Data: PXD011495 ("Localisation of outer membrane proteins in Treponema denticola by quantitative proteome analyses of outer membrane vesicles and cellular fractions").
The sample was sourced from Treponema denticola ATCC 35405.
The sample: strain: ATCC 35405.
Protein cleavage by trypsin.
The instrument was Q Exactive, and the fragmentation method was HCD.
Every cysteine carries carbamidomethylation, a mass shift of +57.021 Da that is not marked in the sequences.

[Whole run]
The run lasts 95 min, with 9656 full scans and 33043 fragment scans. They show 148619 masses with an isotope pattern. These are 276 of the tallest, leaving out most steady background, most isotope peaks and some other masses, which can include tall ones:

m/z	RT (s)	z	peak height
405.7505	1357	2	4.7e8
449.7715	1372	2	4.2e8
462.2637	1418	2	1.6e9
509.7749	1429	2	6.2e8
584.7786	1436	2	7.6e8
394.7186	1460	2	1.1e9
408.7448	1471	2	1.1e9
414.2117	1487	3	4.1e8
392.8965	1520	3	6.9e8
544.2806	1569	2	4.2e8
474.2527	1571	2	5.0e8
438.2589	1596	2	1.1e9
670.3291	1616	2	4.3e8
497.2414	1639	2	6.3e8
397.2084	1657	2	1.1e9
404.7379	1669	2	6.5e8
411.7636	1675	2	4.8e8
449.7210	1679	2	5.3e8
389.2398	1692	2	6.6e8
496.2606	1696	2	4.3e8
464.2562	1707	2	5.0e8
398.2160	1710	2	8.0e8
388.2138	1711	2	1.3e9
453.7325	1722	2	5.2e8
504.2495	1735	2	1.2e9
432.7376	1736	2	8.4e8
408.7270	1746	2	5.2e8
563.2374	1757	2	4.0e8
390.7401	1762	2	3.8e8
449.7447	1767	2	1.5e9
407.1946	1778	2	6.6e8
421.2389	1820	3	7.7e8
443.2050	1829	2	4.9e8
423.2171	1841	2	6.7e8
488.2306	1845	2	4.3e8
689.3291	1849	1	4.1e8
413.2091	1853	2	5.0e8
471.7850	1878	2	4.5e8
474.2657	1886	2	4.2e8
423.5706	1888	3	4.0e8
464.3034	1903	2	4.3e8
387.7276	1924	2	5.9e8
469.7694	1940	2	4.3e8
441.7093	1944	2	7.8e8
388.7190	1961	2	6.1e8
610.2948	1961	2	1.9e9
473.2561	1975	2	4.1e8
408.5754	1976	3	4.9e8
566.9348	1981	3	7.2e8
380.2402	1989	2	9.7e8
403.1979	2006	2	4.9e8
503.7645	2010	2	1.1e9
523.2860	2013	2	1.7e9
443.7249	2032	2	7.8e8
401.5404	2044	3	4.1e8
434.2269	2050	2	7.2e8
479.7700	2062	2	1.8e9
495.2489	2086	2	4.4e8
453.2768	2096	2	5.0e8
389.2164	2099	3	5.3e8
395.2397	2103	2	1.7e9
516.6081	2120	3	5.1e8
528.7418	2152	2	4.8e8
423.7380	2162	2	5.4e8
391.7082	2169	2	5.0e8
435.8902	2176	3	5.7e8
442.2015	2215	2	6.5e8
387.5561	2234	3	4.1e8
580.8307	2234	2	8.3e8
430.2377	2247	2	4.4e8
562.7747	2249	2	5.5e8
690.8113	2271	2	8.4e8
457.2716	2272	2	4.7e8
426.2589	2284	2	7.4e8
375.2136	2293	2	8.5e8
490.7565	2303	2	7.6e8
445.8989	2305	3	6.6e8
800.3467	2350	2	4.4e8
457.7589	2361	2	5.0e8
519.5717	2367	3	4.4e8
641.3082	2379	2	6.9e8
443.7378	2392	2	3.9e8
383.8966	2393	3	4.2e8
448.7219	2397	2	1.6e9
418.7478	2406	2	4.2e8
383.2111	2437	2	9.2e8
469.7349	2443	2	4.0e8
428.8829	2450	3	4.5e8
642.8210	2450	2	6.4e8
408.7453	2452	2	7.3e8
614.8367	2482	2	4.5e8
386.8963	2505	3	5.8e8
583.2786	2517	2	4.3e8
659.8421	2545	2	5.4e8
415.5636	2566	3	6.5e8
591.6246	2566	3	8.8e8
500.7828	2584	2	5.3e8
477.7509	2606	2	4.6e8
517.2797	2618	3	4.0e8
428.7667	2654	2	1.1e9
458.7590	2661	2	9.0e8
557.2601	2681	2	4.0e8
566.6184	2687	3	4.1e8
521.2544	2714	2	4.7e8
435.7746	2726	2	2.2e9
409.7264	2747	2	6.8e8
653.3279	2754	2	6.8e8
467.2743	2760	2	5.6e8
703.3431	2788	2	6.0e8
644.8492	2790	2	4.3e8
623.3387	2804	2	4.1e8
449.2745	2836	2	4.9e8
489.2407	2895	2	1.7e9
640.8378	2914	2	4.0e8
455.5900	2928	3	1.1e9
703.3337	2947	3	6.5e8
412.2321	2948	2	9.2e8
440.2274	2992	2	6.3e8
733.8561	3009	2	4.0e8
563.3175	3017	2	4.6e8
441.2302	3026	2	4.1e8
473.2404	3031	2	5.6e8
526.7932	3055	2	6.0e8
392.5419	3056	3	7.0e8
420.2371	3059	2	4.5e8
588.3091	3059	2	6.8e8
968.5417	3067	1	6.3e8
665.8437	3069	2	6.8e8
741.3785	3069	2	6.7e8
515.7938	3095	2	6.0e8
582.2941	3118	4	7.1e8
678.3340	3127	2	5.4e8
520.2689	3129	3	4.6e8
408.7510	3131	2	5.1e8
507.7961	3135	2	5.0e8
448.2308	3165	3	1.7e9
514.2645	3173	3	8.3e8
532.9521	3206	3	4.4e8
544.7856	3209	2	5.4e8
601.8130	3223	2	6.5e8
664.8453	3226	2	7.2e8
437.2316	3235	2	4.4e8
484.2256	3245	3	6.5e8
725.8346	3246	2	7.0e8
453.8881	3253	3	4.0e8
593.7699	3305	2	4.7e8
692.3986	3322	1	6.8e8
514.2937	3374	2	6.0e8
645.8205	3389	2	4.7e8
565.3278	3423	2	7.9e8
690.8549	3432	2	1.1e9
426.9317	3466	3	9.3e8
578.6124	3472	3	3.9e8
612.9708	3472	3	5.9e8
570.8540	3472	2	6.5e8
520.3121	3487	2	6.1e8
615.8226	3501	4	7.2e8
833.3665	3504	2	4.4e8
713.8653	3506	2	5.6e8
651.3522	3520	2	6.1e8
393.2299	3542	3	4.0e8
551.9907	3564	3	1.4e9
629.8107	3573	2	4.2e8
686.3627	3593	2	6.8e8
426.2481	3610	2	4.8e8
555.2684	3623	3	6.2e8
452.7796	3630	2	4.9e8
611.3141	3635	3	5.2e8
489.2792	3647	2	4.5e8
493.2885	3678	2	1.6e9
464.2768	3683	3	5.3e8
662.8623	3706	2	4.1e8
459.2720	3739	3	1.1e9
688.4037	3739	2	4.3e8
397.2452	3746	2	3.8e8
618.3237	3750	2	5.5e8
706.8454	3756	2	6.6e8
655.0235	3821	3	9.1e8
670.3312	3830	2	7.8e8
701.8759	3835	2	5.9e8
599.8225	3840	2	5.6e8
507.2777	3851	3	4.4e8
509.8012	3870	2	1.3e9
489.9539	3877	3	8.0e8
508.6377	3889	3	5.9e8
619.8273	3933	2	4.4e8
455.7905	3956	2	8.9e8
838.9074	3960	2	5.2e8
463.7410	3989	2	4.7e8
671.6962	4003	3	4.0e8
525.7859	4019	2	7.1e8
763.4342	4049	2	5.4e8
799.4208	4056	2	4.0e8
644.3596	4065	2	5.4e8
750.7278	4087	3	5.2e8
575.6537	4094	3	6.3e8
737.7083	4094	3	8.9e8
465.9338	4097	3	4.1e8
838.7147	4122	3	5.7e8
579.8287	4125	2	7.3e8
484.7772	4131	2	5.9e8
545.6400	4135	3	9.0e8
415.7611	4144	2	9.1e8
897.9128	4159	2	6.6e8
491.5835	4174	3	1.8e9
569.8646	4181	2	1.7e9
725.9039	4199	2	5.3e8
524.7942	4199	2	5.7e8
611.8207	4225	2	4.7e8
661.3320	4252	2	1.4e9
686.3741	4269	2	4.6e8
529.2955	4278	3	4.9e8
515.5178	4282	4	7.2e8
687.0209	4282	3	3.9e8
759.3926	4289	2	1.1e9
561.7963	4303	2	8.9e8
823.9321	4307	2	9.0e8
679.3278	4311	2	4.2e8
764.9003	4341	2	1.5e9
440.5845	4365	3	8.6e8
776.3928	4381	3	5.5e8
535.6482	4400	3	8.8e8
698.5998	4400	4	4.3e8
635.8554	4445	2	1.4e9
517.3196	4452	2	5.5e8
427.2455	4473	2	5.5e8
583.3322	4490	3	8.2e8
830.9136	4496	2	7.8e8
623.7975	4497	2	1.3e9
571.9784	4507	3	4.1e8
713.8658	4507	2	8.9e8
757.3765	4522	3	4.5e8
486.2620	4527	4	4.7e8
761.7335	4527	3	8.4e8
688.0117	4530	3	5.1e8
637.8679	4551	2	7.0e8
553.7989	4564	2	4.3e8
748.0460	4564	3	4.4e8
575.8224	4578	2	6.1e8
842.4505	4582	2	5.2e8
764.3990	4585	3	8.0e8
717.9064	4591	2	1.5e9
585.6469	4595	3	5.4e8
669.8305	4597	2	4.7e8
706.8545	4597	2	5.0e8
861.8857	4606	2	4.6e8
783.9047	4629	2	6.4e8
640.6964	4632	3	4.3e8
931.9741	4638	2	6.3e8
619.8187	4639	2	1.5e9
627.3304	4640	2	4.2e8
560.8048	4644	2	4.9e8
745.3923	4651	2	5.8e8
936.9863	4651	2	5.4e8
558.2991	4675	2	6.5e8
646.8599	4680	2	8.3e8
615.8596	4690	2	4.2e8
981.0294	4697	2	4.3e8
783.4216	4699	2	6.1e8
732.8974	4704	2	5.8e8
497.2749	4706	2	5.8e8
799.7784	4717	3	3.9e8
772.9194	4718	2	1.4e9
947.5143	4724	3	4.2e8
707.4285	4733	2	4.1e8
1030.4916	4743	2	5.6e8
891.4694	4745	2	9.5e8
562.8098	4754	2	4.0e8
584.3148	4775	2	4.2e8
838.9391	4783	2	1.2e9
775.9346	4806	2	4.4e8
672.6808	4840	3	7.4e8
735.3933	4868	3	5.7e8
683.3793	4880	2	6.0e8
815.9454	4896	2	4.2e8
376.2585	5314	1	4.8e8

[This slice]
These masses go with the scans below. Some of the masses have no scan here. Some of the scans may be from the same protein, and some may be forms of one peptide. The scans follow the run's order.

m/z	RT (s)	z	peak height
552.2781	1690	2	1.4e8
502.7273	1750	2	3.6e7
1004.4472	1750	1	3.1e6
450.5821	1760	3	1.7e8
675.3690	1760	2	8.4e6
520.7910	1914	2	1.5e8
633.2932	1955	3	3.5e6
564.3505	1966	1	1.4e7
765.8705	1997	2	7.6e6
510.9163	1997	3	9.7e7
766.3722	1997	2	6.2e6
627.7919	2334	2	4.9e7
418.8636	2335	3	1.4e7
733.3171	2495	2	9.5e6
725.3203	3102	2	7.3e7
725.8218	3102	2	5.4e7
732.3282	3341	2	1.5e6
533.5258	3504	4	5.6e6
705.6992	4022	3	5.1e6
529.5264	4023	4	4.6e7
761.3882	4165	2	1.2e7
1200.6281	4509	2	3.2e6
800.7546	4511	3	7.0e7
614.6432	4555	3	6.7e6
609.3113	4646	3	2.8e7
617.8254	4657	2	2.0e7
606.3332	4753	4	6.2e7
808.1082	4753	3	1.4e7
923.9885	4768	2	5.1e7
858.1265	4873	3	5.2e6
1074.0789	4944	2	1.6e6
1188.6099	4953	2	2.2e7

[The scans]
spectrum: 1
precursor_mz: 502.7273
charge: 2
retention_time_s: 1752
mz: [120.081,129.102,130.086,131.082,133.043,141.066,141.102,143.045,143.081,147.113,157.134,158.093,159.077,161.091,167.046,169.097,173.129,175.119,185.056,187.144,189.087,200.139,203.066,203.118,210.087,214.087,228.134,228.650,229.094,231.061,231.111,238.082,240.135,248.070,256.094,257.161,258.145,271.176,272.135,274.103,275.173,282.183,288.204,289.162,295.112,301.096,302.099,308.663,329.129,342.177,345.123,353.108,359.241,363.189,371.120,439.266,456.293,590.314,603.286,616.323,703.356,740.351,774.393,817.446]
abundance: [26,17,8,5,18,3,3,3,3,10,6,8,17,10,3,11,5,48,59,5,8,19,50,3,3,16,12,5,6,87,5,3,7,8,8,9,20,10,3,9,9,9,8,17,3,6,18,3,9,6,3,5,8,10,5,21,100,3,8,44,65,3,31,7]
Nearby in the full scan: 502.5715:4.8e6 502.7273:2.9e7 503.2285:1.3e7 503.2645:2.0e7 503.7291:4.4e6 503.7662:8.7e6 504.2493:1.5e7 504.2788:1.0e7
Candidate: DDASCPALR (0.99)
Identified fragments:
175.119: y1
288.204: y2
359.241: y3
456.293: y4
228.650: y4^2
616.323: y5
308.663: y5^2
703.356: y6
774.393: y7
231.061: b2
302.099: b3
158.093: y1-NH3
271.176: y2-NH3
439.266: y4-NH3
371.120: b4-H2O
203.066: a2
274.103: a3
131.082: AS-CO internal
141.066: AS-H2O internal
141.102: PA-CO internal
159.077: AS internal
169.097: PA internal
248.070: SC internal
282.183: PAL internal
329.129: CPA internal
345.123: SCP internal
133.043: imm. C(cam)

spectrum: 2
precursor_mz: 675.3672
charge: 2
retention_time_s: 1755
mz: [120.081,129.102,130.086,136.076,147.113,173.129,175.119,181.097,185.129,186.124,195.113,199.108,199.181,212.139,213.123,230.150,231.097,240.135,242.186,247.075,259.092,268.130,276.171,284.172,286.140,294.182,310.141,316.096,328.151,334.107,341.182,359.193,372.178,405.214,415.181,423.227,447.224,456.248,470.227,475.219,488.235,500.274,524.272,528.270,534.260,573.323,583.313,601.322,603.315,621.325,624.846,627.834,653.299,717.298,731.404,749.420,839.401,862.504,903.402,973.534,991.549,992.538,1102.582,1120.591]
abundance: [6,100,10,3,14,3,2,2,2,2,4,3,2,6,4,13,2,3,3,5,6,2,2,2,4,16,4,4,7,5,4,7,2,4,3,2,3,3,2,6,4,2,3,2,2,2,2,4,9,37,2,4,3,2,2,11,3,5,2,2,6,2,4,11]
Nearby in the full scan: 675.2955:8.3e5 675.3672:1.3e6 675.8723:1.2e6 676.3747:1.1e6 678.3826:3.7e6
Candidate: TKEEIKPTEFK (0.99)
Identified fragments:
147.113: y1
294.182: y2
423.227: y3
524.272: y4
621.325: y5
749.420: y6
862.504: y7
991.549: y8
1120.591: y9
624.846: y10^2
230.150: b2
359.193: b3
488.235: b4
601.322: b5
129.102: y1-H2O
130.086: y1-NH3
276.171: y2-H2O
405.214: y3-H2O
603.315: y5-H2O
731.404: y6-H2O
973.534: y8-H2O
1102.582: y9-H2O
212.139: b2-H2O
213.123: b2-NH3
341.182: b3-H2O
470.227: b4-H2O
583.313: b5-H2O
573.323: a5
181.097: PT-H2O internal
199.108: PT internal
231.097: TE internal
242.186: IK internal
259.092: EE internal
310.141: PTE-H2O internal
328.151: PTE internal
372.178: EEI internal
456.248: KPTE internal
475.219: PTEF internal
500.274: KEEI internal
120.081: imm. F

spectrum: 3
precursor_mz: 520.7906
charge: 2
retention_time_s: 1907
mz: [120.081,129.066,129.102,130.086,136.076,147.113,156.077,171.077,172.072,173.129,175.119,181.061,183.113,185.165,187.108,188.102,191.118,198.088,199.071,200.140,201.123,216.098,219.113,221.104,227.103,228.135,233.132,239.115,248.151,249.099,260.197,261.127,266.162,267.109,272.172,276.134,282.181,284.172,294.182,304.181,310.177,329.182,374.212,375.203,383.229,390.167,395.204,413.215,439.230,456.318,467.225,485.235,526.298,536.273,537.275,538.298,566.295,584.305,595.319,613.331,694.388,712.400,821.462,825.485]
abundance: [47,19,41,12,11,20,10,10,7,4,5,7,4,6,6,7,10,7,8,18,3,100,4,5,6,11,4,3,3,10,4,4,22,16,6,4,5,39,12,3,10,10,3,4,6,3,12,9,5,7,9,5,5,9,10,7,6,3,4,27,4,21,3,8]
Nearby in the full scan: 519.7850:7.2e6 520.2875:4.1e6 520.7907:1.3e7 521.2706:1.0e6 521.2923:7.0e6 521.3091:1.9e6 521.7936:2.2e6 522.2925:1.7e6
Candidate: TNIVSIEHK (0.99)
Identified fragments:
147.113: y1
284.172: y2
413.215: y3
526.298: y4
613.331: y5
712.400: y6
825.485: y7
216.098: b2
329.182: b3
129.102: y1-H2O
130.086: y1-NH3
266.162: y2-H2O
395.204: y3-H2O
595.319: y5-H2O
694.388: y6-H2O
198.088: b2-H2O
199.071: b2-NH3
439.230: b8-NH3^2
188.102: a2
173.129: SI-CO internal
183.113: SI-H2O internal
187.108: VS internal
200.140: NI-CO internal
201.123: SI internal
228.135: NI internal
239.115: EH-CO internal
249.099: EH-H2O internal
267.109: EH internal
467.225: SIEH internal

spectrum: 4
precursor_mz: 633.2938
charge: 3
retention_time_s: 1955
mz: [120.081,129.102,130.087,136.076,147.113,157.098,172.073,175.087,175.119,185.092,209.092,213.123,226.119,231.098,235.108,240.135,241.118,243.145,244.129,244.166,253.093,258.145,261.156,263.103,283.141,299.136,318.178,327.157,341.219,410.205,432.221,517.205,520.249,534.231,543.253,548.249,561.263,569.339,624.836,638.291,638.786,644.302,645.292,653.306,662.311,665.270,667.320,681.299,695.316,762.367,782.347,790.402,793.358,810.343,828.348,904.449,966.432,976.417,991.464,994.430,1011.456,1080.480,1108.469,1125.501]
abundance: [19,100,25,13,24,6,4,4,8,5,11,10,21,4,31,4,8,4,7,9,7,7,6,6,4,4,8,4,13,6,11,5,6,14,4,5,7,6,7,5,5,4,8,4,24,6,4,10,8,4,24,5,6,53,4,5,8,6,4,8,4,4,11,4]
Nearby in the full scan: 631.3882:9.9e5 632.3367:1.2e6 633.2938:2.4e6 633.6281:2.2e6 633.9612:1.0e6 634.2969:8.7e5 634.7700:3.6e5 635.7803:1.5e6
Candidate: DFDRFEPSNKTENGNK (0.99)
Identified fragments:
147.113: y1
261.156: y2
318.178: y3
432.221: y4
561.263: y5
662.311: y6
790.402: y7
904.449: y8
263.103: b2
534.231: b4
681.299: b5
810.343: b6
994.430: b8
1108.469: b9
129.102: y1-H2O
130.087: y1-NH3
243.145: y2-H2O
244.129: y2-NH3
543.253: y5-H2O
644.302: y6-H2O
517.205: b4-NH3
976.417: b8-H2O
782.347: b13-NH3^2
235.108: a2
653.306: a5
966.432: a8
1080.480: a9
157.098: PS-CO internal
172.073: NG internal
185.092: PS internal
231.098: TE internal
299.136: PSN internal
548.249: DRFE internal
120.081: imm. F

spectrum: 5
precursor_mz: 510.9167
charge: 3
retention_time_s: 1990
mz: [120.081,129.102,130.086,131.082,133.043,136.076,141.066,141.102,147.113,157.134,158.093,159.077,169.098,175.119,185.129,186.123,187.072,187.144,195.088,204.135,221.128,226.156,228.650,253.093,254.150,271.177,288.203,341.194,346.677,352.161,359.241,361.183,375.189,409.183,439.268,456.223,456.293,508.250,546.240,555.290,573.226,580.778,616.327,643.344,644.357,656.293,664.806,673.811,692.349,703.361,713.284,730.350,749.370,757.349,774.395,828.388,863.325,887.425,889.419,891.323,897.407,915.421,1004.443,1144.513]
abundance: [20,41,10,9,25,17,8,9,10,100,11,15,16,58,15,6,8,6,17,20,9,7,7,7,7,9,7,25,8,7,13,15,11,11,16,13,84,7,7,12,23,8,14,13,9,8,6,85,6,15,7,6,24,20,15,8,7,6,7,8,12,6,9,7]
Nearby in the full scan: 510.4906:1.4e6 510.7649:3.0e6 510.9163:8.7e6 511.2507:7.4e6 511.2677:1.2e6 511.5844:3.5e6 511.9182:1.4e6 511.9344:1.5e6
Compared with scan 1, this peptide measures about 526.29 Da heavier. Recurring here: that scan's y1, y2, y3, y4, y4^2, y5, y6 and y7. Shifted by that mass: scan 1's b2 to 757.349 (b7 here), b3 to 828.388 (b8 here).
Candidate: AIGERDDASCPALR (0.99)
Identified fragments:
175.119: y1
288.203: y2
359.241: y3
456.293: y4
228.650: y4^2
616.327: y5
703.361: y6
774.395: y7
889.419: y8
1004.443: y9
580.778: y10^2
673.811: y12^2
730.350: y13^2
185.129: b2
757.349: b7
828.388: b8
915.421: b9
158.093: y1-NH3
271.177: y2-NH3
439.268: y4-NH3
664.806: y12-H2O^2
897.407: b9-H2O
157.134: a2
887.425: a9
131.082: AS-CO internal
141.066: AS-H2O internal
141.102: PA-CO internal
159.077: AS internal
169.098: PA internal
187.072: GE internal
133.043: imm. C(cam)

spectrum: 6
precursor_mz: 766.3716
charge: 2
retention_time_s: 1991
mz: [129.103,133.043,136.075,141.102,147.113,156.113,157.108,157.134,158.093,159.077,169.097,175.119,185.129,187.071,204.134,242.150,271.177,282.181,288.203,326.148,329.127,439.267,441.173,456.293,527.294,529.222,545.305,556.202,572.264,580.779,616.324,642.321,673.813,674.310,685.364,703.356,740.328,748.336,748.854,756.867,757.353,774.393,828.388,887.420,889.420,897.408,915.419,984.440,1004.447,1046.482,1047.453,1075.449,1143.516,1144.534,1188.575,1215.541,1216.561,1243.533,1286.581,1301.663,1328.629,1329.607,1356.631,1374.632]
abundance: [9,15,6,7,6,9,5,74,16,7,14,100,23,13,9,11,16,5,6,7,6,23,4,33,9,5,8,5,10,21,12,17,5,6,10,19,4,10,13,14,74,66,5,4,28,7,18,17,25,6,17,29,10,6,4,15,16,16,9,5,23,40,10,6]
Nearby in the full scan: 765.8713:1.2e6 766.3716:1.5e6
Candidate: AIGERDDASCPALR with an M+1 precursor (0.99)
Identified fragments:
175.119: y1
288.203: y2
456.293: y4
616.324: y5
703.356: y6
774.393: y7
889.420: y8
1004.447: y9
580.779: y10^2
673.813: y12^2
185.129: b2
242.150: b3
527.294: b5
642.321: b6
757.353: b7
828.388: b8
915.419: b9
1075.449: b10
1243.533: b12
1356.631: b13
157.108: y1-H2O
158.093: y1-NH3
271.177: y2-NH3
439.267: y4-NH3
1143.516: y10-NH3
572.264: y10-NH3^2
740.328: b7-NH3
897.408: b9-H2O
529.222: b10-H2O^2
157.134: a2
887.420: a9
1047.453: a10
1215.541: a12
1328.629: a13
756.867: p-H2O^2
141.102: PA-CO internal
159.077: AS internal
169.097: PA internal
187.071: GE internal
282.181: PAL internal
329.127: CPA internal
133.043: imm. C(cam)
674.310: y12^2+i

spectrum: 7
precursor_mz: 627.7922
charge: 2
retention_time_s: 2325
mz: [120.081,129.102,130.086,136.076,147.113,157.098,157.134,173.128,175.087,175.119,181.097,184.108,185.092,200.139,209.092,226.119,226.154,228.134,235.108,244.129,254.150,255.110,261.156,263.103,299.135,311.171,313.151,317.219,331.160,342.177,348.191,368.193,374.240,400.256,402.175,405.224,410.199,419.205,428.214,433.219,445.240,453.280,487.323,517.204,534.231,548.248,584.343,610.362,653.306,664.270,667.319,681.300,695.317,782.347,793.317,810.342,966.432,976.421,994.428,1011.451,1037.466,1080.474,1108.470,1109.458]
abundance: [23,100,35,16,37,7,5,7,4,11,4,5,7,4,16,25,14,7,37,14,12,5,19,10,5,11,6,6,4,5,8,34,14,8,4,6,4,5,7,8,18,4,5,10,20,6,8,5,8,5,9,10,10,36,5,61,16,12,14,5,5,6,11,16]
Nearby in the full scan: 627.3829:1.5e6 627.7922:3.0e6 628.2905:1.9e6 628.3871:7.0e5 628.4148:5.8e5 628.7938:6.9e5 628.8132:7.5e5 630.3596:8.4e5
Compared with scan 4, the neutral mass is about 643.29 Da lighter. Recurring here: scan 4's b2, b4, b5, b6, b8, b9, y1 and y2.
Candidate: DFDRFEPSNK (0.98)
Identified fragments:
147.113: y1
261.156: y2
348.191: y3
445.240: y4
263.103: b2
534.231: b4
681.300: b5
810.342: b6
994.428: b8
1108.470: b9
129.102: y1-H2O
130.086: y1-NH3
244.129: y2-NH3
331.160: y3-NH3
428.214: y4-NH3
517.204: b4-NH3
664.270: b5-NH3
793.317: b6-NH3
976.421: b8-H2O
235.108: a2
653.306: a5
782.347: a6
966.432: a8
1080.474: a9
157.098: PS-CO internal
185.092: PS internal
299.135: PSN internal
419.205: FDR internal
433.219: RFE internal
548.248: DRFE internal
120.081: imm. F

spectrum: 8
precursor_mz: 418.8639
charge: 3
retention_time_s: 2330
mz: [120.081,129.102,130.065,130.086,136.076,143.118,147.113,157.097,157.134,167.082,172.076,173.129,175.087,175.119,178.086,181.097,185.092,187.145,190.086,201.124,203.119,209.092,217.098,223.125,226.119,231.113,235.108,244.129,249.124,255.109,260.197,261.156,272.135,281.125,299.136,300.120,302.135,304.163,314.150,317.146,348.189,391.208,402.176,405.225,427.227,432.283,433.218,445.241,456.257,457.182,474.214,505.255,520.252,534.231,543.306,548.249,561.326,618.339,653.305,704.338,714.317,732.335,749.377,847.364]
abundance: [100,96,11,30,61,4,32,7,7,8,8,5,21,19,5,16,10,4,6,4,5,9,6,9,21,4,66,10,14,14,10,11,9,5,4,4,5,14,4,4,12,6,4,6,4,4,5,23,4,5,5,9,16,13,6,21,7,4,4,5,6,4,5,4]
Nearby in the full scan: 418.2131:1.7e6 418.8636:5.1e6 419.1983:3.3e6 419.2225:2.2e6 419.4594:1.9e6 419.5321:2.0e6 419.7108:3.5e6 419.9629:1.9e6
The same neutral mass as scan 7, at another charge and at about the same time. Recurring here: scan 7's b4, y1, y2, y3 and y4.
Candidate: DFDRFEPSNK (0.99)
Identified fragments:
147.113: y1
261.156: y2
348.189: y3
445.241: y4
223.125: y4^2
534.231: b4
129.102: y1-H2O
130.086: y1-NH3
244.129: y2-NH3
427.227: y4-H2O
235.108: a2
281.125: PSN-H2O internal
299.136: PSN internal
433.218: RFE internal
548.249: DRFE internal
120.081: imm. F

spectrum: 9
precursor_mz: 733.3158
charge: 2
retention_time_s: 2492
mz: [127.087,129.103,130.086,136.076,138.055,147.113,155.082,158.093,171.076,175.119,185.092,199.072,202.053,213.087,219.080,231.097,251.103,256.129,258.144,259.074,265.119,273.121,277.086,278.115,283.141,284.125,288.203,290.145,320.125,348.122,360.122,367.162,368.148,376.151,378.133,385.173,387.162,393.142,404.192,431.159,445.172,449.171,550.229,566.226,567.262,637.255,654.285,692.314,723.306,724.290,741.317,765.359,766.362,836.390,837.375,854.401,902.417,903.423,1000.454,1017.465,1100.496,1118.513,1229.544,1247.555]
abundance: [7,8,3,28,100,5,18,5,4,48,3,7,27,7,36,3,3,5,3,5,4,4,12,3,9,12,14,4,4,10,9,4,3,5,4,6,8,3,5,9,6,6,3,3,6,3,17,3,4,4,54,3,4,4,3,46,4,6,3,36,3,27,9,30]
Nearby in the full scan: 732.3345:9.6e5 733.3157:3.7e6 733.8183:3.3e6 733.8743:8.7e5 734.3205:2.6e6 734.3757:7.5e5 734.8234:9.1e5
Candidate: AM[+15.9949]ETYLSSYNDR (0.99)
Identified fragments:
175.119: y1
290.145: y2
404.192: y3
654.285: y5
741.317: y6
854.401: y7
1017.465: y8
1118.513: y9
1247.555: y10
219.080: b2
348.122: b3
449.171: b4
158.093: y1-NH3
273.121: y2-NH3
387.162: y3-NH3
550.229: y4-NH3
637.255: y5-NH3
723.306: y6-H2O
724.290: y6-NH3
836.390: y7-H2O
837.375: y7-NH3
1100.496: y9-H2O
1229.544: y10-H2O
155.082: b2-CH4SO
284.125: b3-CH4SO
385.173: b4-CH4SO
431.159: b4-H2O
320.125: a3
213.087: ET-H2O internal
231.097: ET internal
251.103: SY internal
259.074: M[+15.9949]E-H2O internal
265.119: TY internal
277.086: M[+15.9949]E internal
278.115: YN internal
360.122: M[+15.9949]ET-H2O internal
378.133: M[+15.9949]ET internal
393.142: YND internal
136.076: imm. Y

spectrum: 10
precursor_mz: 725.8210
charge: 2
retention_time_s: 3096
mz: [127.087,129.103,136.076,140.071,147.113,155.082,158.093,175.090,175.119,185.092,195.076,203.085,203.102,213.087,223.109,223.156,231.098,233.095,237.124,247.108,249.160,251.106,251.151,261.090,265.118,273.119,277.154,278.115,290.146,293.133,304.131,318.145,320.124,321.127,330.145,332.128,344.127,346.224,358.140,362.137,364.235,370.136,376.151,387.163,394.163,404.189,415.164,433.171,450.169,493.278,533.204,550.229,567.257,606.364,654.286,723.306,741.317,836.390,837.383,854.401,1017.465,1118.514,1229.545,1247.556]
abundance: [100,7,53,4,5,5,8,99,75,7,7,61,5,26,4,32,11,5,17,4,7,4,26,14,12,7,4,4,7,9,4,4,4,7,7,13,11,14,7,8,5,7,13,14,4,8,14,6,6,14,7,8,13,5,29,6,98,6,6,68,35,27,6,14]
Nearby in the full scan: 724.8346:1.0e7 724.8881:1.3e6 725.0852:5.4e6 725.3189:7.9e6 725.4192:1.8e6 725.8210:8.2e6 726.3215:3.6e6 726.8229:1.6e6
Candidate: AMETYLSSYNDR with an M+1 precursor (0.99)
Identified fragments:
175.119: y1
290.146: y2
404.189: y3
567.257: y4
654.286: y5
741.317: y6
854.401: y7
1017.465: y8
1118.514: y9
1247.556: y10
203.085: b2
332.128: b3
158.093: y1-NH3
273.119: y2-NH3
387.163: y3-NH3
550.229: y4-NH3
723.306: y6-H2O
836.390: y7-H2O
837.383: y7-NH3
1229.545: y10-H2O
415.164: b4-H2O
175.090: a2
304.131: a3
203.102: ET-CO internal
213.087: ET-H2O internal
231.098: ET internal
233.095: ME-CO internal
237.124: TY-CO internal
247.108: TY-H2O internal
249.160: YL-CO internal
261.090: ME internal
265.118: TY internal
277.154: YL internal
278.115: YN internal
344.127: MET-H2O internal
362.137: MET internal
376.151: ETY-H2O internal
394.163: ETY internal
136.076: imm. Y

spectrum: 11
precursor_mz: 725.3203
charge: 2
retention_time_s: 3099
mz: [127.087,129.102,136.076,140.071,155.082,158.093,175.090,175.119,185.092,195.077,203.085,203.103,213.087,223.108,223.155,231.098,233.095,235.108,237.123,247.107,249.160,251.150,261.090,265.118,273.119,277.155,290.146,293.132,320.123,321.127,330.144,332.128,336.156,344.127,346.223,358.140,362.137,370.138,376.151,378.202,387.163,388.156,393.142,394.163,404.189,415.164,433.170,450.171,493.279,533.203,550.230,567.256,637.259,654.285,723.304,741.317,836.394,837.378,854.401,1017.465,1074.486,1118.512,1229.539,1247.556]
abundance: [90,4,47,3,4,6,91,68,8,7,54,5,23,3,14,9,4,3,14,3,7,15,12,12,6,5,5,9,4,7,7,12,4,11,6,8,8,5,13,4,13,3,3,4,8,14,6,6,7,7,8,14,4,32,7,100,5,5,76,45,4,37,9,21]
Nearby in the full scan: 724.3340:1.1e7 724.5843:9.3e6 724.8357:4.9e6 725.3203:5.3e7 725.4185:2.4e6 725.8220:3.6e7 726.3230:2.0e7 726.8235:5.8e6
Relative to scan 9, this peptide measures about 15.99 Da lighter. The peaks in common include that scan's y2, y3, y5, y6, y7, y8, y9 and y10. Moved by the same mass: that scan's b2 to 203.085, b3 to 332.128.
Candidate: AMETYLSSYNDR (0.99)
Identified fragments:
175.119: y1
290.146: y2
404.189: y3
567.256: y4
654.285: y5
741.317: y6
854.401: y7
1017.465: y8
1118.512: y9
1247.556: y10
203.085: b2
332.128: b3
158.093: y1-NH3
273.119: y2-NH3
387.163: y3-NH3
550.230: y4-NH3
637.259: y5-NH3
723.304: y6-H2O
836.394: y7-H2O
837.378: y7-NH3
1229.539: y10-H2O
415.164: b4-H2O
175.090: a2
203.103: ET-CO internal
213.087: ET-H2O internal
231.098: ET internal
233.095: ME-CO internal
237.123: TY-CO internal
247.107: TY-H2O internal
249.160: YL-CO internal
261.090: ME internal
265.118: TY internal
277.155: YL internal
344.127: MET-H2O internal
362.137: MET internal
376.151: ETY-H2O internal
378.202: TYL internal
393.142: YND internal
394.163: ETY internal
136.076: imm. Y

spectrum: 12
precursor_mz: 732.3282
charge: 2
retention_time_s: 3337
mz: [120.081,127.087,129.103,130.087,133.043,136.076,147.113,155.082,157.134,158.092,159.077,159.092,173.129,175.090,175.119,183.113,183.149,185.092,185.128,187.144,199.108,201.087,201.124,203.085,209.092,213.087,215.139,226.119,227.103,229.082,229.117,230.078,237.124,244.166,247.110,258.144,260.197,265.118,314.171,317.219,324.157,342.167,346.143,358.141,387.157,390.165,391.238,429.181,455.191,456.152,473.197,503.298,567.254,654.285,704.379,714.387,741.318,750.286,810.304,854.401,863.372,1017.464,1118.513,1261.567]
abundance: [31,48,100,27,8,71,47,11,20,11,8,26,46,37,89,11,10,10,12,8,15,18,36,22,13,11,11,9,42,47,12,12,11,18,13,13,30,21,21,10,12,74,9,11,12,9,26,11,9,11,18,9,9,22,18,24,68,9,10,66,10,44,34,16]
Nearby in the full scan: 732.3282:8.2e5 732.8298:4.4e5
Relative to scan 11, the neutral mass is about 14.02 Da heavier. The peaks in common include scan 11's b2, y1, y4, y5, y6, y7, y8 and y9. Moved by the same mass: scan 11's b3 to 346.143, y10 to 1261.567.
Candidate: AME[+14.0157]TYLSSYNDR (0.90)
Identified fragments:
175.119: y1
567.254: y4
654.285: y5
741.318: y6
854.401: y7
1017.464: y8
1118.513: y9
1261.567: y10
203.085: b2
346.143: b3
158.092: y1-NH3
429.181: b4-H2O
175.090: a2
136.076: imm. Y

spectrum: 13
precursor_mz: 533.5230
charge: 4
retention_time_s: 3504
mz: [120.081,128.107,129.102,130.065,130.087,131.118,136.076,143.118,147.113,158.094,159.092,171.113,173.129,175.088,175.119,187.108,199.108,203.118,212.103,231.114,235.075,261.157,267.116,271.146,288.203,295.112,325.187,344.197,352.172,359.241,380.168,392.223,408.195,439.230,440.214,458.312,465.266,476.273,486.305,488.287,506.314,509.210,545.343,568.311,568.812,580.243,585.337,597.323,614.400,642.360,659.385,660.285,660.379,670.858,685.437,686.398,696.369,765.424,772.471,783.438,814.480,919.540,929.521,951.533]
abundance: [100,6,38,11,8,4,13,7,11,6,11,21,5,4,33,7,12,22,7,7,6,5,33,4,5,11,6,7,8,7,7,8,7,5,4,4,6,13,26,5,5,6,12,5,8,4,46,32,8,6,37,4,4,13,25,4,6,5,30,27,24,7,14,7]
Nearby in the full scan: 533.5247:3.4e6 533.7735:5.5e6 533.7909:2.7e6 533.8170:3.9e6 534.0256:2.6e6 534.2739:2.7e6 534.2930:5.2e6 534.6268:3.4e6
Candidate: VSM[+15.9949]TWGLFGGGAHEAKPTLR (0.99)
Identified fragments:
175.119: y1
288.203: y2
486.305: y4
614.400: y5
685.437: y6
814.480: y7
951.533: y8
476.273: y8^2
568.812: y11^2
597.323: y12^2
670.858: y13^2
187.108: b2
158.094: y1-NH3
660.285: b6-H2O
120.081: imm. F
159.092: imm. W

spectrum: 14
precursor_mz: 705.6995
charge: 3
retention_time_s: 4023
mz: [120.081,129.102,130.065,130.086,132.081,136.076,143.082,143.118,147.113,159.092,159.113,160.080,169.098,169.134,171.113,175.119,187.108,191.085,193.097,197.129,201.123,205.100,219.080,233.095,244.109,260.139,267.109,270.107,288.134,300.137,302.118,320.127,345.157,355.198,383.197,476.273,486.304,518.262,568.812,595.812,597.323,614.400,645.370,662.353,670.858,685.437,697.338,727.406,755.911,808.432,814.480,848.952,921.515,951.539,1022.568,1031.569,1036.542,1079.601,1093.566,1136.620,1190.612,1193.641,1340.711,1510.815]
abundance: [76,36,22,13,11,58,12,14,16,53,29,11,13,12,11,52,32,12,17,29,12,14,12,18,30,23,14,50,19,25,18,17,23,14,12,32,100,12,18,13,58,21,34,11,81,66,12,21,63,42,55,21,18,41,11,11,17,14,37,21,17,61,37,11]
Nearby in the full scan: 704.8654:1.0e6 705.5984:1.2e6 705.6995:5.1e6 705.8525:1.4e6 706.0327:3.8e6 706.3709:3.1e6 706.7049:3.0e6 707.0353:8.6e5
Relative to scan 13, the neutral mass is about 15.99 Da lighter. Shared peaks include that scan's y5, y6, y7, y8, y8^2, y11^2, y12^2 and y13^2.
Candidate: VSMTWGLFGGGAHEAKPTLR (0.99)
Identified fragments:
175.119: y1
486.304: y4
614.400: y5
685.437: y6
814.480: y7
951.539: y8
476.273: y8^2
1022.568: y9
1079.601: y10
1136.620: y11
568.812: y11^2
1193.641: y12
597.323: y12^2
1340.711: y13
670.858: y13^2
727.406: y14^2
1510.815: y15
755.911: y15^2
848.952: y16^2
187.108: b2
169.098: b2-H2O
300.137: b3-H2O
159.113: a2
143.118: GL-CO internal
171.113: GL internal
191.085: SM-CO internal
205.100: MT-CO internal
219.080: SM internal
233.095: MT internal
244.109: WG internal
260.139: TW-CO internal
267.109: HE internal
288.134: TW internal
302.118: SMT-H2O internal
320.127: SMT internal
345.157: TWG internal
120.081: imm. F
159.092: imm. W
Probable second peptide in the scan: GYPGDLYSQLAAR (2+, m/z 705.85): y6 645.370, y7 808.432, y8 921.515, y9 1036.542, y10 1093.566, y11 1190.612

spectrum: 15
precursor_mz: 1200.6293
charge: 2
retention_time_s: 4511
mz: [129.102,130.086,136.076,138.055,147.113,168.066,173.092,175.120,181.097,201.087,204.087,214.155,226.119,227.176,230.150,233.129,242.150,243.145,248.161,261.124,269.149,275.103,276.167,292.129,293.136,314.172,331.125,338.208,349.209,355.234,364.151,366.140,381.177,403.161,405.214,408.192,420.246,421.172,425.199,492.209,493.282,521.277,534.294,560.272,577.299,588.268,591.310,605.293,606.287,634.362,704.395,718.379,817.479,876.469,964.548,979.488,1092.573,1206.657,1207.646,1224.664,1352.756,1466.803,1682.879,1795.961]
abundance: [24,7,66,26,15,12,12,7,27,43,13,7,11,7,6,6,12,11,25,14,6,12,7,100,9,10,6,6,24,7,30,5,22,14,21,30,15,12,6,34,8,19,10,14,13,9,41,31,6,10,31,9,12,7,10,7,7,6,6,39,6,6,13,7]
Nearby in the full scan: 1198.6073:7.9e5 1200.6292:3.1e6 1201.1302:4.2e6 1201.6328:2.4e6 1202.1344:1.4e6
Candidate: AEYQLLSENKPYFILGNATTK (0.99)
Identified fragments:
147.113: y1
248.161: y2
349.209: y3
420.246: y4
534.294: y5
591.310: y6
704.395: y7
817.479: y8
964.548: y9
1224.664: y11
1352.756: y12
1466.803: y13
1682.879: y15
1795.961: y16
201.087: b2
364.151: b3
492.209: b4
605.293: b5
718.379: b6
129.102: y1-H2O
130.086: y1-NH3
230.150: y2-H2O
1206.657: y11-H2O
1207.646: y11-NH3
588.268: b5-NH3
173.092: a2
577.299: a5
214.155: QL-CO internal
227.176: LL internal
233.129: PY-CO internal
242.150: QL internal
243.145: NK internal
261.124: PY internal
292.129: YQ internal
331.125: SEN internal
355.234: QLL internal
403.161: EYQ-H2O internal
405.214: YQL internal
408.192: PYF internal
421.172: EYQ internal
521.277: PYFI internal
634.362: PYFIL internal
136.076: imm. Y

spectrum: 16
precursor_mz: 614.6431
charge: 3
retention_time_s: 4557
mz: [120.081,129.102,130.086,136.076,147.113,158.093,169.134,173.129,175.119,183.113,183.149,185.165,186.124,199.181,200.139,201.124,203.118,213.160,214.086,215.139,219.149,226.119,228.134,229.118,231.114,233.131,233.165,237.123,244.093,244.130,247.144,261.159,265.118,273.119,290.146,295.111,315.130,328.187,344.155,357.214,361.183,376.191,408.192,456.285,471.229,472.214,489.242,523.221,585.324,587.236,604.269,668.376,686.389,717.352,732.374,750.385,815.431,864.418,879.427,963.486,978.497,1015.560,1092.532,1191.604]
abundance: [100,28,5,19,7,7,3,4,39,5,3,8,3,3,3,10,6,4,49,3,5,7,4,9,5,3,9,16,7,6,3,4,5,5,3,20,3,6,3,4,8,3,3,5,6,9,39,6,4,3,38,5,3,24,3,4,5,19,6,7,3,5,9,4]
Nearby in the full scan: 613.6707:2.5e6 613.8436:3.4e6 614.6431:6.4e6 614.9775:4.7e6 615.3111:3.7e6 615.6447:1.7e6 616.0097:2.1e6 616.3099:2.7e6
Candidate: FM[+15.9949]IDKVEVFLDQADR (0.99)
Identified fragments:
175.119: y1
290.146: y2
361.183: y3
489.242: y4
604.269: y5
717.352: y6
864.418: y7
963.486: y8
1092.532: y9
1191.604: y10
295.111: b2
408.192: b3
523.221: b4
750.385: b6
879.427: b7
978.497: b8
158.093: y1-NH3
273.119: y2-NH3
344.155: y3-NH3
471.229: y4-H2O
472.214: y4-NH3
587.236: y5-NH3
231.114: b2-CH4SO
686.389: b6-CH4SO
732.374: b6-H2O
815.431: b7-CH4SO
201.124: ID-CO internal
219.149: VF-CO internal
229.118: ID internal
233.165: FL-CO internal
244.093: DQ internal
244.130: DK internal
247.144: VF internal
261.159: FL internal
315.130: DQA internal
328.187: VEV internal
357.214: IDK internal
456.285: IDKV internal
120.081: imm. F

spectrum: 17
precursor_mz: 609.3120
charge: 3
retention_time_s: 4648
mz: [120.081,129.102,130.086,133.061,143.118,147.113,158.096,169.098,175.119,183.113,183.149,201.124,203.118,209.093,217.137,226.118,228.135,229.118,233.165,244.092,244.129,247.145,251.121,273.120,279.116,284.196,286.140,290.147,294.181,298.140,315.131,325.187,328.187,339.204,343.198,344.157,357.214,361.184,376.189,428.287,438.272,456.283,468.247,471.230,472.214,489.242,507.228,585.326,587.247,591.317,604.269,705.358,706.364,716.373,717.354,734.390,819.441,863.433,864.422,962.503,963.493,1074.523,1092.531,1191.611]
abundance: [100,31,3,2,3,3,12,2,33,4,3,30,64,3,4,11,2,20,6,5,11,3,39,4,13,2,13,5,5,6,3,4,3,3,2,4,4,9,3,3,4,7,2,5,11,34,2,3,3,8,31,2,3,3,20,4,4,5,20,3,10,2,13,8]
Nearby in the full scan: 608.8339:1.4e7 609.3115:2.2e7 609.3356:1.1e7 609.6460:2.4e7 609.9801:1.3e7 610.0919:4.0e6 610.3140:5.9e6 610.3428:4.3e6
Relative to scan 16, the neutral mass is about 15.99 Da lighter. The peaks in common include that scan's y3, y4, y5, y6, y7, y8, y9 and y10. Moved by the same mass: scan 16's b2 to 279.116, b4 to 507.228, b6 to 734.390, b7 to 863.433, b8 to 962.503.
Candidate: FMIDKVEVFLDQADR (0.99)
Identified fragments:
175.119: y1
290.147: y2
361.184: y3
489.242: y4
604.269: y5
717.354: y6
864.422: y7
963.493: y8
1092.531: y9
1191.611: y10
279.116: b2
507.228: b4
734.390: b6
863.433: b7
962.503: b8
273.120: y2-NH3
344.157: y3-NH3
471.230: y4-H2O
472.214: y4-NH3
587.247: y5-NH3
1074.523: y9-H2O
251.121: a2
201.124: ID-CO internal
229.118: ID internal
244.092: DQ internal
244.129: DK internal
247.145: VF internal
315.131: DQA internal
328.187: VEV internal
343.198: DKV internal
357.214: IDK internal
376.189: EVF internal
456.283: IDKV internal
120.081: imm. F

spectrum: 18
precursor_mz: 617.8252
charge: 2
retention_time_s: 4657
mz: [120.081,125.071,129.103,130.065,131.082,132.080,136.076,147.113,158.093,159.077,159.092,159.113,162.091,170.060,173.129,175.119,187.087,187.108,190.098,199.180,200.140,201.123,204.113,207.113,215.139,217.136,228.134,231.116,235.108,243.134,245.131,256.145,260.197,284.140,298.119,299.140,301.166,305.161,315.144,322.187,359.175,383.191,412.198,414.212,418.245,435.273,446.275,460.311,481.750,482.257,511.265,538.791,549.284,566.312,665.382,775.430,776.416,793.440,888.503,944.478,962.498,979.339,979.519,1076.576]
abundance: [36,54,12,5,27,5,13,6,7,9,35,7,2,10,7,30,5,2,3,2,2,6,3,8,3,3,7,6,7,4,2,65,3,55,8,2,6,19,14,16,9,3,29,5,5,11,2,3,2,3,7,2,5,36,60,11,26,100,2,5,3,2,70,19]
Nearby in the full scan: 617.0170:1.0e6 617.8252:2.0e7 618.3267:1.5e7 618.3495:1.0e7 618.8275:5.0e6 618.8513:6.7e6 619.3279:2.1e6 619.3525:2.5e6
Candidate: none found

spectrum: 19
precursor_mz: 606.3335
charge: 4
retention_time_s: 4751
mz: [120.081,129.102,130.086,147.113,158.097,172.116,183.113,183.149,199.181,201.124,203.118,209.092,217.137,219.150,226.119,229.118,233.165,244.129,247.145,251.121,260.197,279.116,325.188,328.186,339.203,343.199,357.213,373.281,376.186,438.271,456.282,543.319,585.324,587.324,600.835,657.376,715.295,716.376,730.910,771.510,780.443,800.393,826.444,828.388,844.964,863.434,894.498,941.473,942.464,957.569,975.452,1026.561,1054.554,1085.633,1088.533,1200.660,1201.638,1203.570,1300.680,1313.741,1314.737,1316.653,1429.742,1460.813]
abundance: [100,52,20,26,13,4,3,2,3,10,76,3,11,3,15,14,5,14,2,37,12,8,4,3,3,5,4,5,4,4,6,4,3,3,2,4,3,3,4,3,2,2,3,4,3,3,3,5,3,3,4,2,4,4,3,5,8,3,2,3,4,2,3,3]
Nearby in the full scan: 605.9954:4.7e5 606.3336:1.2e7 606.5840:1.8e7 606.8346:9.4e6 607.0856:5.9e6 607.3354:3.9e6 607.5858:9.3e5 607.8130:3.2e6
Compared with scan 17, this peptide measures about 596.39 Da heavier. Recurring here: scan 17's b2 and b7. Shifted by that mass: scan 17's y1 to 771.510 (y6 here), y3 to 957.569 (y8 here), y4 to 1085.633 (y9 here), y5 to 1200.660 (y10 here), y6 to 1313.741 (y11 here).
Candidate: FMIDKVEVFLDQADREILIK (0.99)
Identified fragments:
147.113: y1
260.197: y2
373.281: y3
771.510: y6
957.569: y8
1085.633: y9
543.319: y9^2
1200.660: y10
600.835: y10^2
1313.741: y11
657.376: y11^2
1460.813: y12
730.910: y12^2
780.443: y13^2
844.964: y14^2
894.498: y15^2
279.116: b2
863.434: b7
129.102: y1-H2O
130.086: y1-NH3
716.376: b6-H2O
251.121: a2
201.124: ID-CO internal
219.150: VF-CO internal
229.118: ID internal
244.129: DK internal
247.145: VF internal
328.186: VEV internal
343.199: DKV internal
357.213: IDK internal
376.186: EVF internal
456.282: IDKV internal
120.081: imm. F
1314.737: y11+i

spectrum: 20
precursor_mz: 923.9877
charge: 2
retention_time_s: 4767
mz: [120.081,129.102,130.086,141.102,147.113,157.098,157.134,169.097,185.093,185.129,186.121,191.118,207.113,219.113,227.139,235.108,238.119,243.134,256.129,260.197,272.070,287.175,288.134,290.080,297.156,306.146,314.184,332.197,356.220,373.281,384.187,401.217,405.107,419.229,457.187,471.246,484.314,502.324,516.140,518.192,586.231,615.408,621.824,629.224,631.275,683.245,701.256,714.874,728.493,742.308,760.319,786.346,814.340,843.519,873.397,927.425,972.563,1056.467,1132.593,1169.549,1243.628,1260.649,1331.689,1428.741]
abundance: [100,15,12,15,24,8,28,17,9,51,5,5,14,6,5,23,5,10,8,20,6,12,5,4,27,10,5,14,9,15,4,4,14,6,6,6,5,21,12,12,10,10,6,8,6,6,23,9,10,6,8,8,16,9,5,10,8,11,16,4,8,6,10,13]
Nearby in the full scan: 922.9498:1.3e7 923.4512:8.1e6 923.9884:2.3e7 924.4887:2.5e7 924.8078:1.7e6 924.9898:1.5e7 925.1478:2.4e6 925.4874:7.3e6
Candidate: LAFSPAQCEDLIELLK (0.99)
Identified fragments:
147.113: y1
260.197: y2
373.281: y3
502.324: y4
615.408: y5
728.493: y6
843.519: y7
972.563: y8
1132.593: y9
1260.649: y10
1331.689: y11
1428.741: y12
714.874: y12^2
185.129: b2
332.197: b3
419.229: b4
129.102: y1-H2O
130.086: y1-NH3
484.314: y4-H2O
1243.628: y10-NH3
621.824: y10-H2O^2
314.184: b3-H2O
401.217: b4-H2O
157.134: a2
141.102: PA-CO internal
157.098: SP-CO internal
169.097: PA internal
185.093: SP internal
191.118: AF-CO internal
207.113: FS-CO internal
219.113: AF internal
235.108: FS internal
238.119: SPA-H2O internal
243.134: IE internal
256.129: SPA internal
272.070: CE-H2O internal
288.134: AFS-H2O internal
290.080: CE internal
297.156: PAQ internal
306.146: AFS internal
356.220: LIE internal
384.187: SPAQ internal
405.107: CED internal
457.187: PAQC internal
471.246: EDLI internal
518.192: CEDL internal
586.231: PAQCE internal
701.256: PAQCED internal
120.081: imm. F

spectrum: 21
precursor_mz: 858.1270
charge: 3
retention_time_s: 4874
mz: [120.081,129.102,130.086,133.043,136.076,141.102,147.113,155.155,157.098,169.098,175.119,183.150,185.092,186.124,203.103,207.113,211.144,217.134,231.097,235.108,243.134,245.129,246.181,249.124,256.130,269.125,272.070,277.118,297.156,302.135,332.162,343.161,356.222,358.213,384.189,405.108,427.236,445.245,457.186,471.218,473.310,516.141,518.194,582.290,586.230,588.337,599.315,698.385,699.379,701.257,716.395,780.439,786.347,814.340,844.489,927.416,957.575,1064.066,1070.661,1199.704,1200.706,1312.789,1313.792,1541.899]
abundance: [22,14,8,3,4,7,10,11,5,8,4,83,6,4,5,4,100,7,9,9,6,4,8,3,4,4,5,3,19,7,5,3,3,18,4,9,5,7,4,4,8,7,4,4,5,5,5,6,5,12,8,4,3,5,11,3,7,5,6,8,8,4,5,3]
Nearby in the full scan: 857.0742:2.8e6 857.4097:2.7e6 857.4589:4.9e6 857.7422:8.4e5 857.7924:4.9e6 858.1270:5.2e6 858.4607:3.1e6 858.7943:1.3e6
Candidate: unidentified

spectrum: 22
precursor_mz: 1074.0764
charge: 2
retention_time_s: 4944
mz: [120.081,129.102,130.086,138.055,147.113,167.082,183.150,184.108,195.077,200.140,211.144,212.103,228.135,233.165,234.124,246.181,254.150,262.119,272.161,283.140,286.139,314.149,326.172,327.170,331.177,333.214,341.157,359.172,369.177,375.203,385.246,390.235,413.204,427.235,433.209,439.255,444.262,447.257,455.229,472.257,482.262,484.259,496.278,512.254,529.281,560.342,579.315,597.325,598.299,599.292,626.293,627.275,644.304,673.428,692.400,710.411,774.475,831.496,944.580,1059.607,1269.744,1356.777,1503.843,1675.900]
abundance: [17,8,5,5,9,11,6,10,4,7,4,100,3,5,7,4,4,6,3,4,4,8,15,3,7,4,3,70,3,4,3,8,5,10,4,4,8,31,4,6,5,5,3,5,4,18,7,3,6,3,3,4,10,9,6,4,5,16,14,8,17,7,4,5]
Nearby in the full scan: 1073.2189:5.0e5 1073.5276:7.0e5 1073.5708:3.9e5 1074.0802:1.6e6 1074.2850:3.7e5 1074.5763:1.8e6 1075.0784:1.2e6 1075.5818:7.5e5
Candidate: PNFLGDFSPIDLGTLIGGSVK (0.95)
Identified fragments:
147.113: y1
246.181: y2
333.214: y3
390.235: y4
447.257: y5
560.342: y6
673.428: y7
774.475: y8
831.496: y9
944.580: y10
1059.607: y11
1269.744: y13
1356.777: y14
1503.843: y15
1675.900: y17
212.103: b2
359.172: b3
472.257: b4
529.281: b5
644.304: b6
129.102: y1-H2O
130.086: y1-NH3
195.077: b2-NH3
455.229: b4-NH3
512.254: b5-NH3
626.293: b6-H2O
627.275: b6-NH3
184.108: a2
331.177: a3
444.262: a4
183.150: PI-CO internal
211.144: PI internal
228.135: IGG internal
234.124: NF-CO internal
254.150: LGT-H2O internal
262.119: NF internal
272.161: LGT internal
286.139: LGD internal
326.172: PID internal
375.203: NFL internal
385.246: LGTL internal
413.204: SPID internal
433.209: FLGD internal
439.255: PIDL internal
496.278: PIDLG internal
597.325: PIDLGT internal
120.081: imm. F

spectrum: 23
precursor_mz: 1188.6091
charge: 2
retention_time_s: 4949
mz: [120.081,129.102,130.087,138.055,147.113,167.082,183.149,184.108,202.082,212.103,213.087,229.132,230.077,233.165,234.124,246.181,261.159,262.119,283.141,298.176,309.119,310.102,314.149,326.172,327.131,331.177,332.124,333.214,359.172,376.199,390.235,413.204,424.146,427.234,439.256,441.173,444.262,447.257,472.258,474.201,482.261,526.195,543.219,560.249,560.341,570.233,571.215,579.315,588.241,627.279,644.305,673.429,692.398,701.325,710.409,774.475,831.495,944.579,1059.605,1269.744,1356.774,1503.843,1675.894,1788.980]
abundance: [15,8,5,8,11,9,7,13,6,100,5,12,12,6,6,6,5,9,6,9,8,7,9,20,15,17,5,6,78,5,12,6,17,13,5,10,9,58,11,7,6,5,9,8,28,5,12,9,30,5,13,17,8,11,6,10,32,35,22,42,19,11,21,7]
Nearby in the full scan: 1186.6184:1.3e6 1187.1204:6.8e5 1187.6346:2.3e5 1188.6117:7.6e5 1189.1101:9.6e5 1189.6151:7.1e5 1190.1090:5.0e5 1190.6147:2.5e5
Relative to scan 22, this peptide measures about 229.07 Da heavier. Recurring here: scan 22's y8, y9, y10, y11, y13, y14, y15 and y17. Shifted by that mass: scan 22's b2 to 441.173 (b4 here), b3 to 588.241 (b5 here), b4 to 701.325 (b6 here).
Candidate: NDPNFLGDFSPIDLGTLIGGSVK (0.99)
Identified fragments:
147.113: y1
246.181: y2
333.214: y3
390.235: y4
447.257: y5
560.341: y6
673.429: y7
774.475: y8
831.495: y9
944.579: y10
1059.605: y11
1269.744: y13
1356.774: y14
1503.843: y15
1675.894: y17
1788.980: y18
230.077: b2
327.131: b3
441.173: b4
588.241: b5
701.325: b6
129.102: y1-H2O
130.087: y1-NH3
309.119: b3-H2O
310.102: b3-NH3
424.146: b4-NH3
570.233: b5-H2O
571.215: b5-NH3
202.082: a2
560.249: a5
184.108: PN-CO internal
212.103: PN internal
213.087: DP internal
233.165: FL-CO internal
234.124: NF-CO internal
261.159: FL internal
262.119: NF internal
298.176: SPI internal
326.172: PID internal
359.172: PNF internal
413.204: SPID internal
439.256: PIDL internal
472.258: PNFL internal
474.201: DPNF internal
644.305: PNFLGD internal
120.081: imm. F

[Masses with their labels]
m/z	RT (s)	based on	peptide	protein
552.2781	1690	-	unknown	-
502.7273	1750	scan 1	DDASCPALR	Uncharacterized protein (Q73M67)
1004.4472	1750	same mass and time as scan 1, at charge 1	DDASCPALR	Uncharacterized protein (Q73M67)
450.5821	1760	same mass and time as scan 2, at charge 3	TKEEIKPTEFK	Uncharacterized protein (Q73M67)
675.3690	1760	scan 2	TKEEIKPTEFK	Uncharacterized protein (Q73M67)
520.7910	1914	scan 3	TNIVSIEHK	Uncharacterized protein (Q73M67)
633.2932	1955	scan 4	DFDRFEPSNKTENGNK	Uncharacterized protein (Q73M67)
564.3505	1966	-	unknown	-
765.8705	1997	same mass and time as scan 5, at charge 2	AIGERDDASCPALR	Uncharacterized protein (Q73M67)
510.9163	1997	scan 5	AIGERDDASCPALR	Uncharacterized protein (Q73M67)
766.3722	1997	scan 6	AIGERDDASCPALR with an M+1 precursor	Uncharacterized protein (Q73M67)
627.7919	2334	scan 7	DFDRFEPSNK	Uncharacterized protein (Q73M67)
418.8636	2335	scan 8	DFDRFEPSNK	Uncharacterized protein (Q73M67)
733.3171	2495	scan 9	AM[+15.9949]ETYLSSYNDR	Uncharacterized protein (Q73M67)
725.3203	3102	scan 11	AMETYLSSYNDR	Uncharacterized protein (Q73M67)
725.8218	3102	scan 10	AMETYLSSYNDR with an M+1 precursor	Uncharacterized protein (Q73M67)
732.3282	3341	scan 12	AME[+14.0157]TYLSSYNDR	Uncharacterized protein (Q73M67)
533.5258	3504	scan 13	VSM[+15.9949]TWGLFGGGAHEAKPTLR	Uncharacterized protein (Q73M67)
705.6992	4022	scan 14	VSMTWGLFGGGAHEAKPTLR	Uncharacterized protein (Q73M67)
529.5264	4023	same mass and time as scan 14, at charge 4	VSMTWGLFGGGAHEAKPTLR	Uncharacterized protein (Q73M67)
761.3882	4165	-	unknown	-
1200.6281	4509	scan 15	AEYQLLSENKPYFILGNATTK	Uncharacterized protein (Q73M67)
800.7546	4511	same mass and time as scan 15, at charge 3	AEYQLLSENKPYFILGNATTK	Uncharacterized protein (Q73M67)
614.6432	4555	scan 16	FM[+15.9949]IDKVEVFLDQADR	Uncharacterized protein (Q73M67)
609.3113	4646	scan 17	FMIDKVEVFLDQADR	Uncharacterized protein (Q73M67)
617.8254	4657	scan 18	unknown	-
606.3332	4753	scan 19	FMIDKVEVFLDQADREILIK	Uncharacterized protein (Q73M67)
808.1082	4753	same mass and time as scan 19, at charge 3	FMIDKVEVFLDQADREILIK	Uncharacterized protein (Q73M67)
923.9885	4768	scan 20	LAFSPAQCEDLIELLK	Uncharacterized protein (Q73M67)
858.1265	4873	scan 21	unknown	-
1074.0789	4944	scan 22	PNFLGDFSPIDLGTLIGGSVK	Uncharacterized protein (Q73M67)
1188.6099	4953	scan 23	NDPNFLGDFSPIDLGTLIGGSVK	Uncharacterized protein (Q73M67)

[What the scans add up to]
- Scans 1, 2, 3, 4, 5, 6, 7, 8, 9, 10, 11, 12, 13, 14, 15, 16, 17, 19, 20, 22 and 23: 14 peptides of Uncharacterized protein (TDE_1642, Q73M67). These scans cover residues 27-49, 51-61, 68-108, 126-196 and 210-225 of its 238 residues.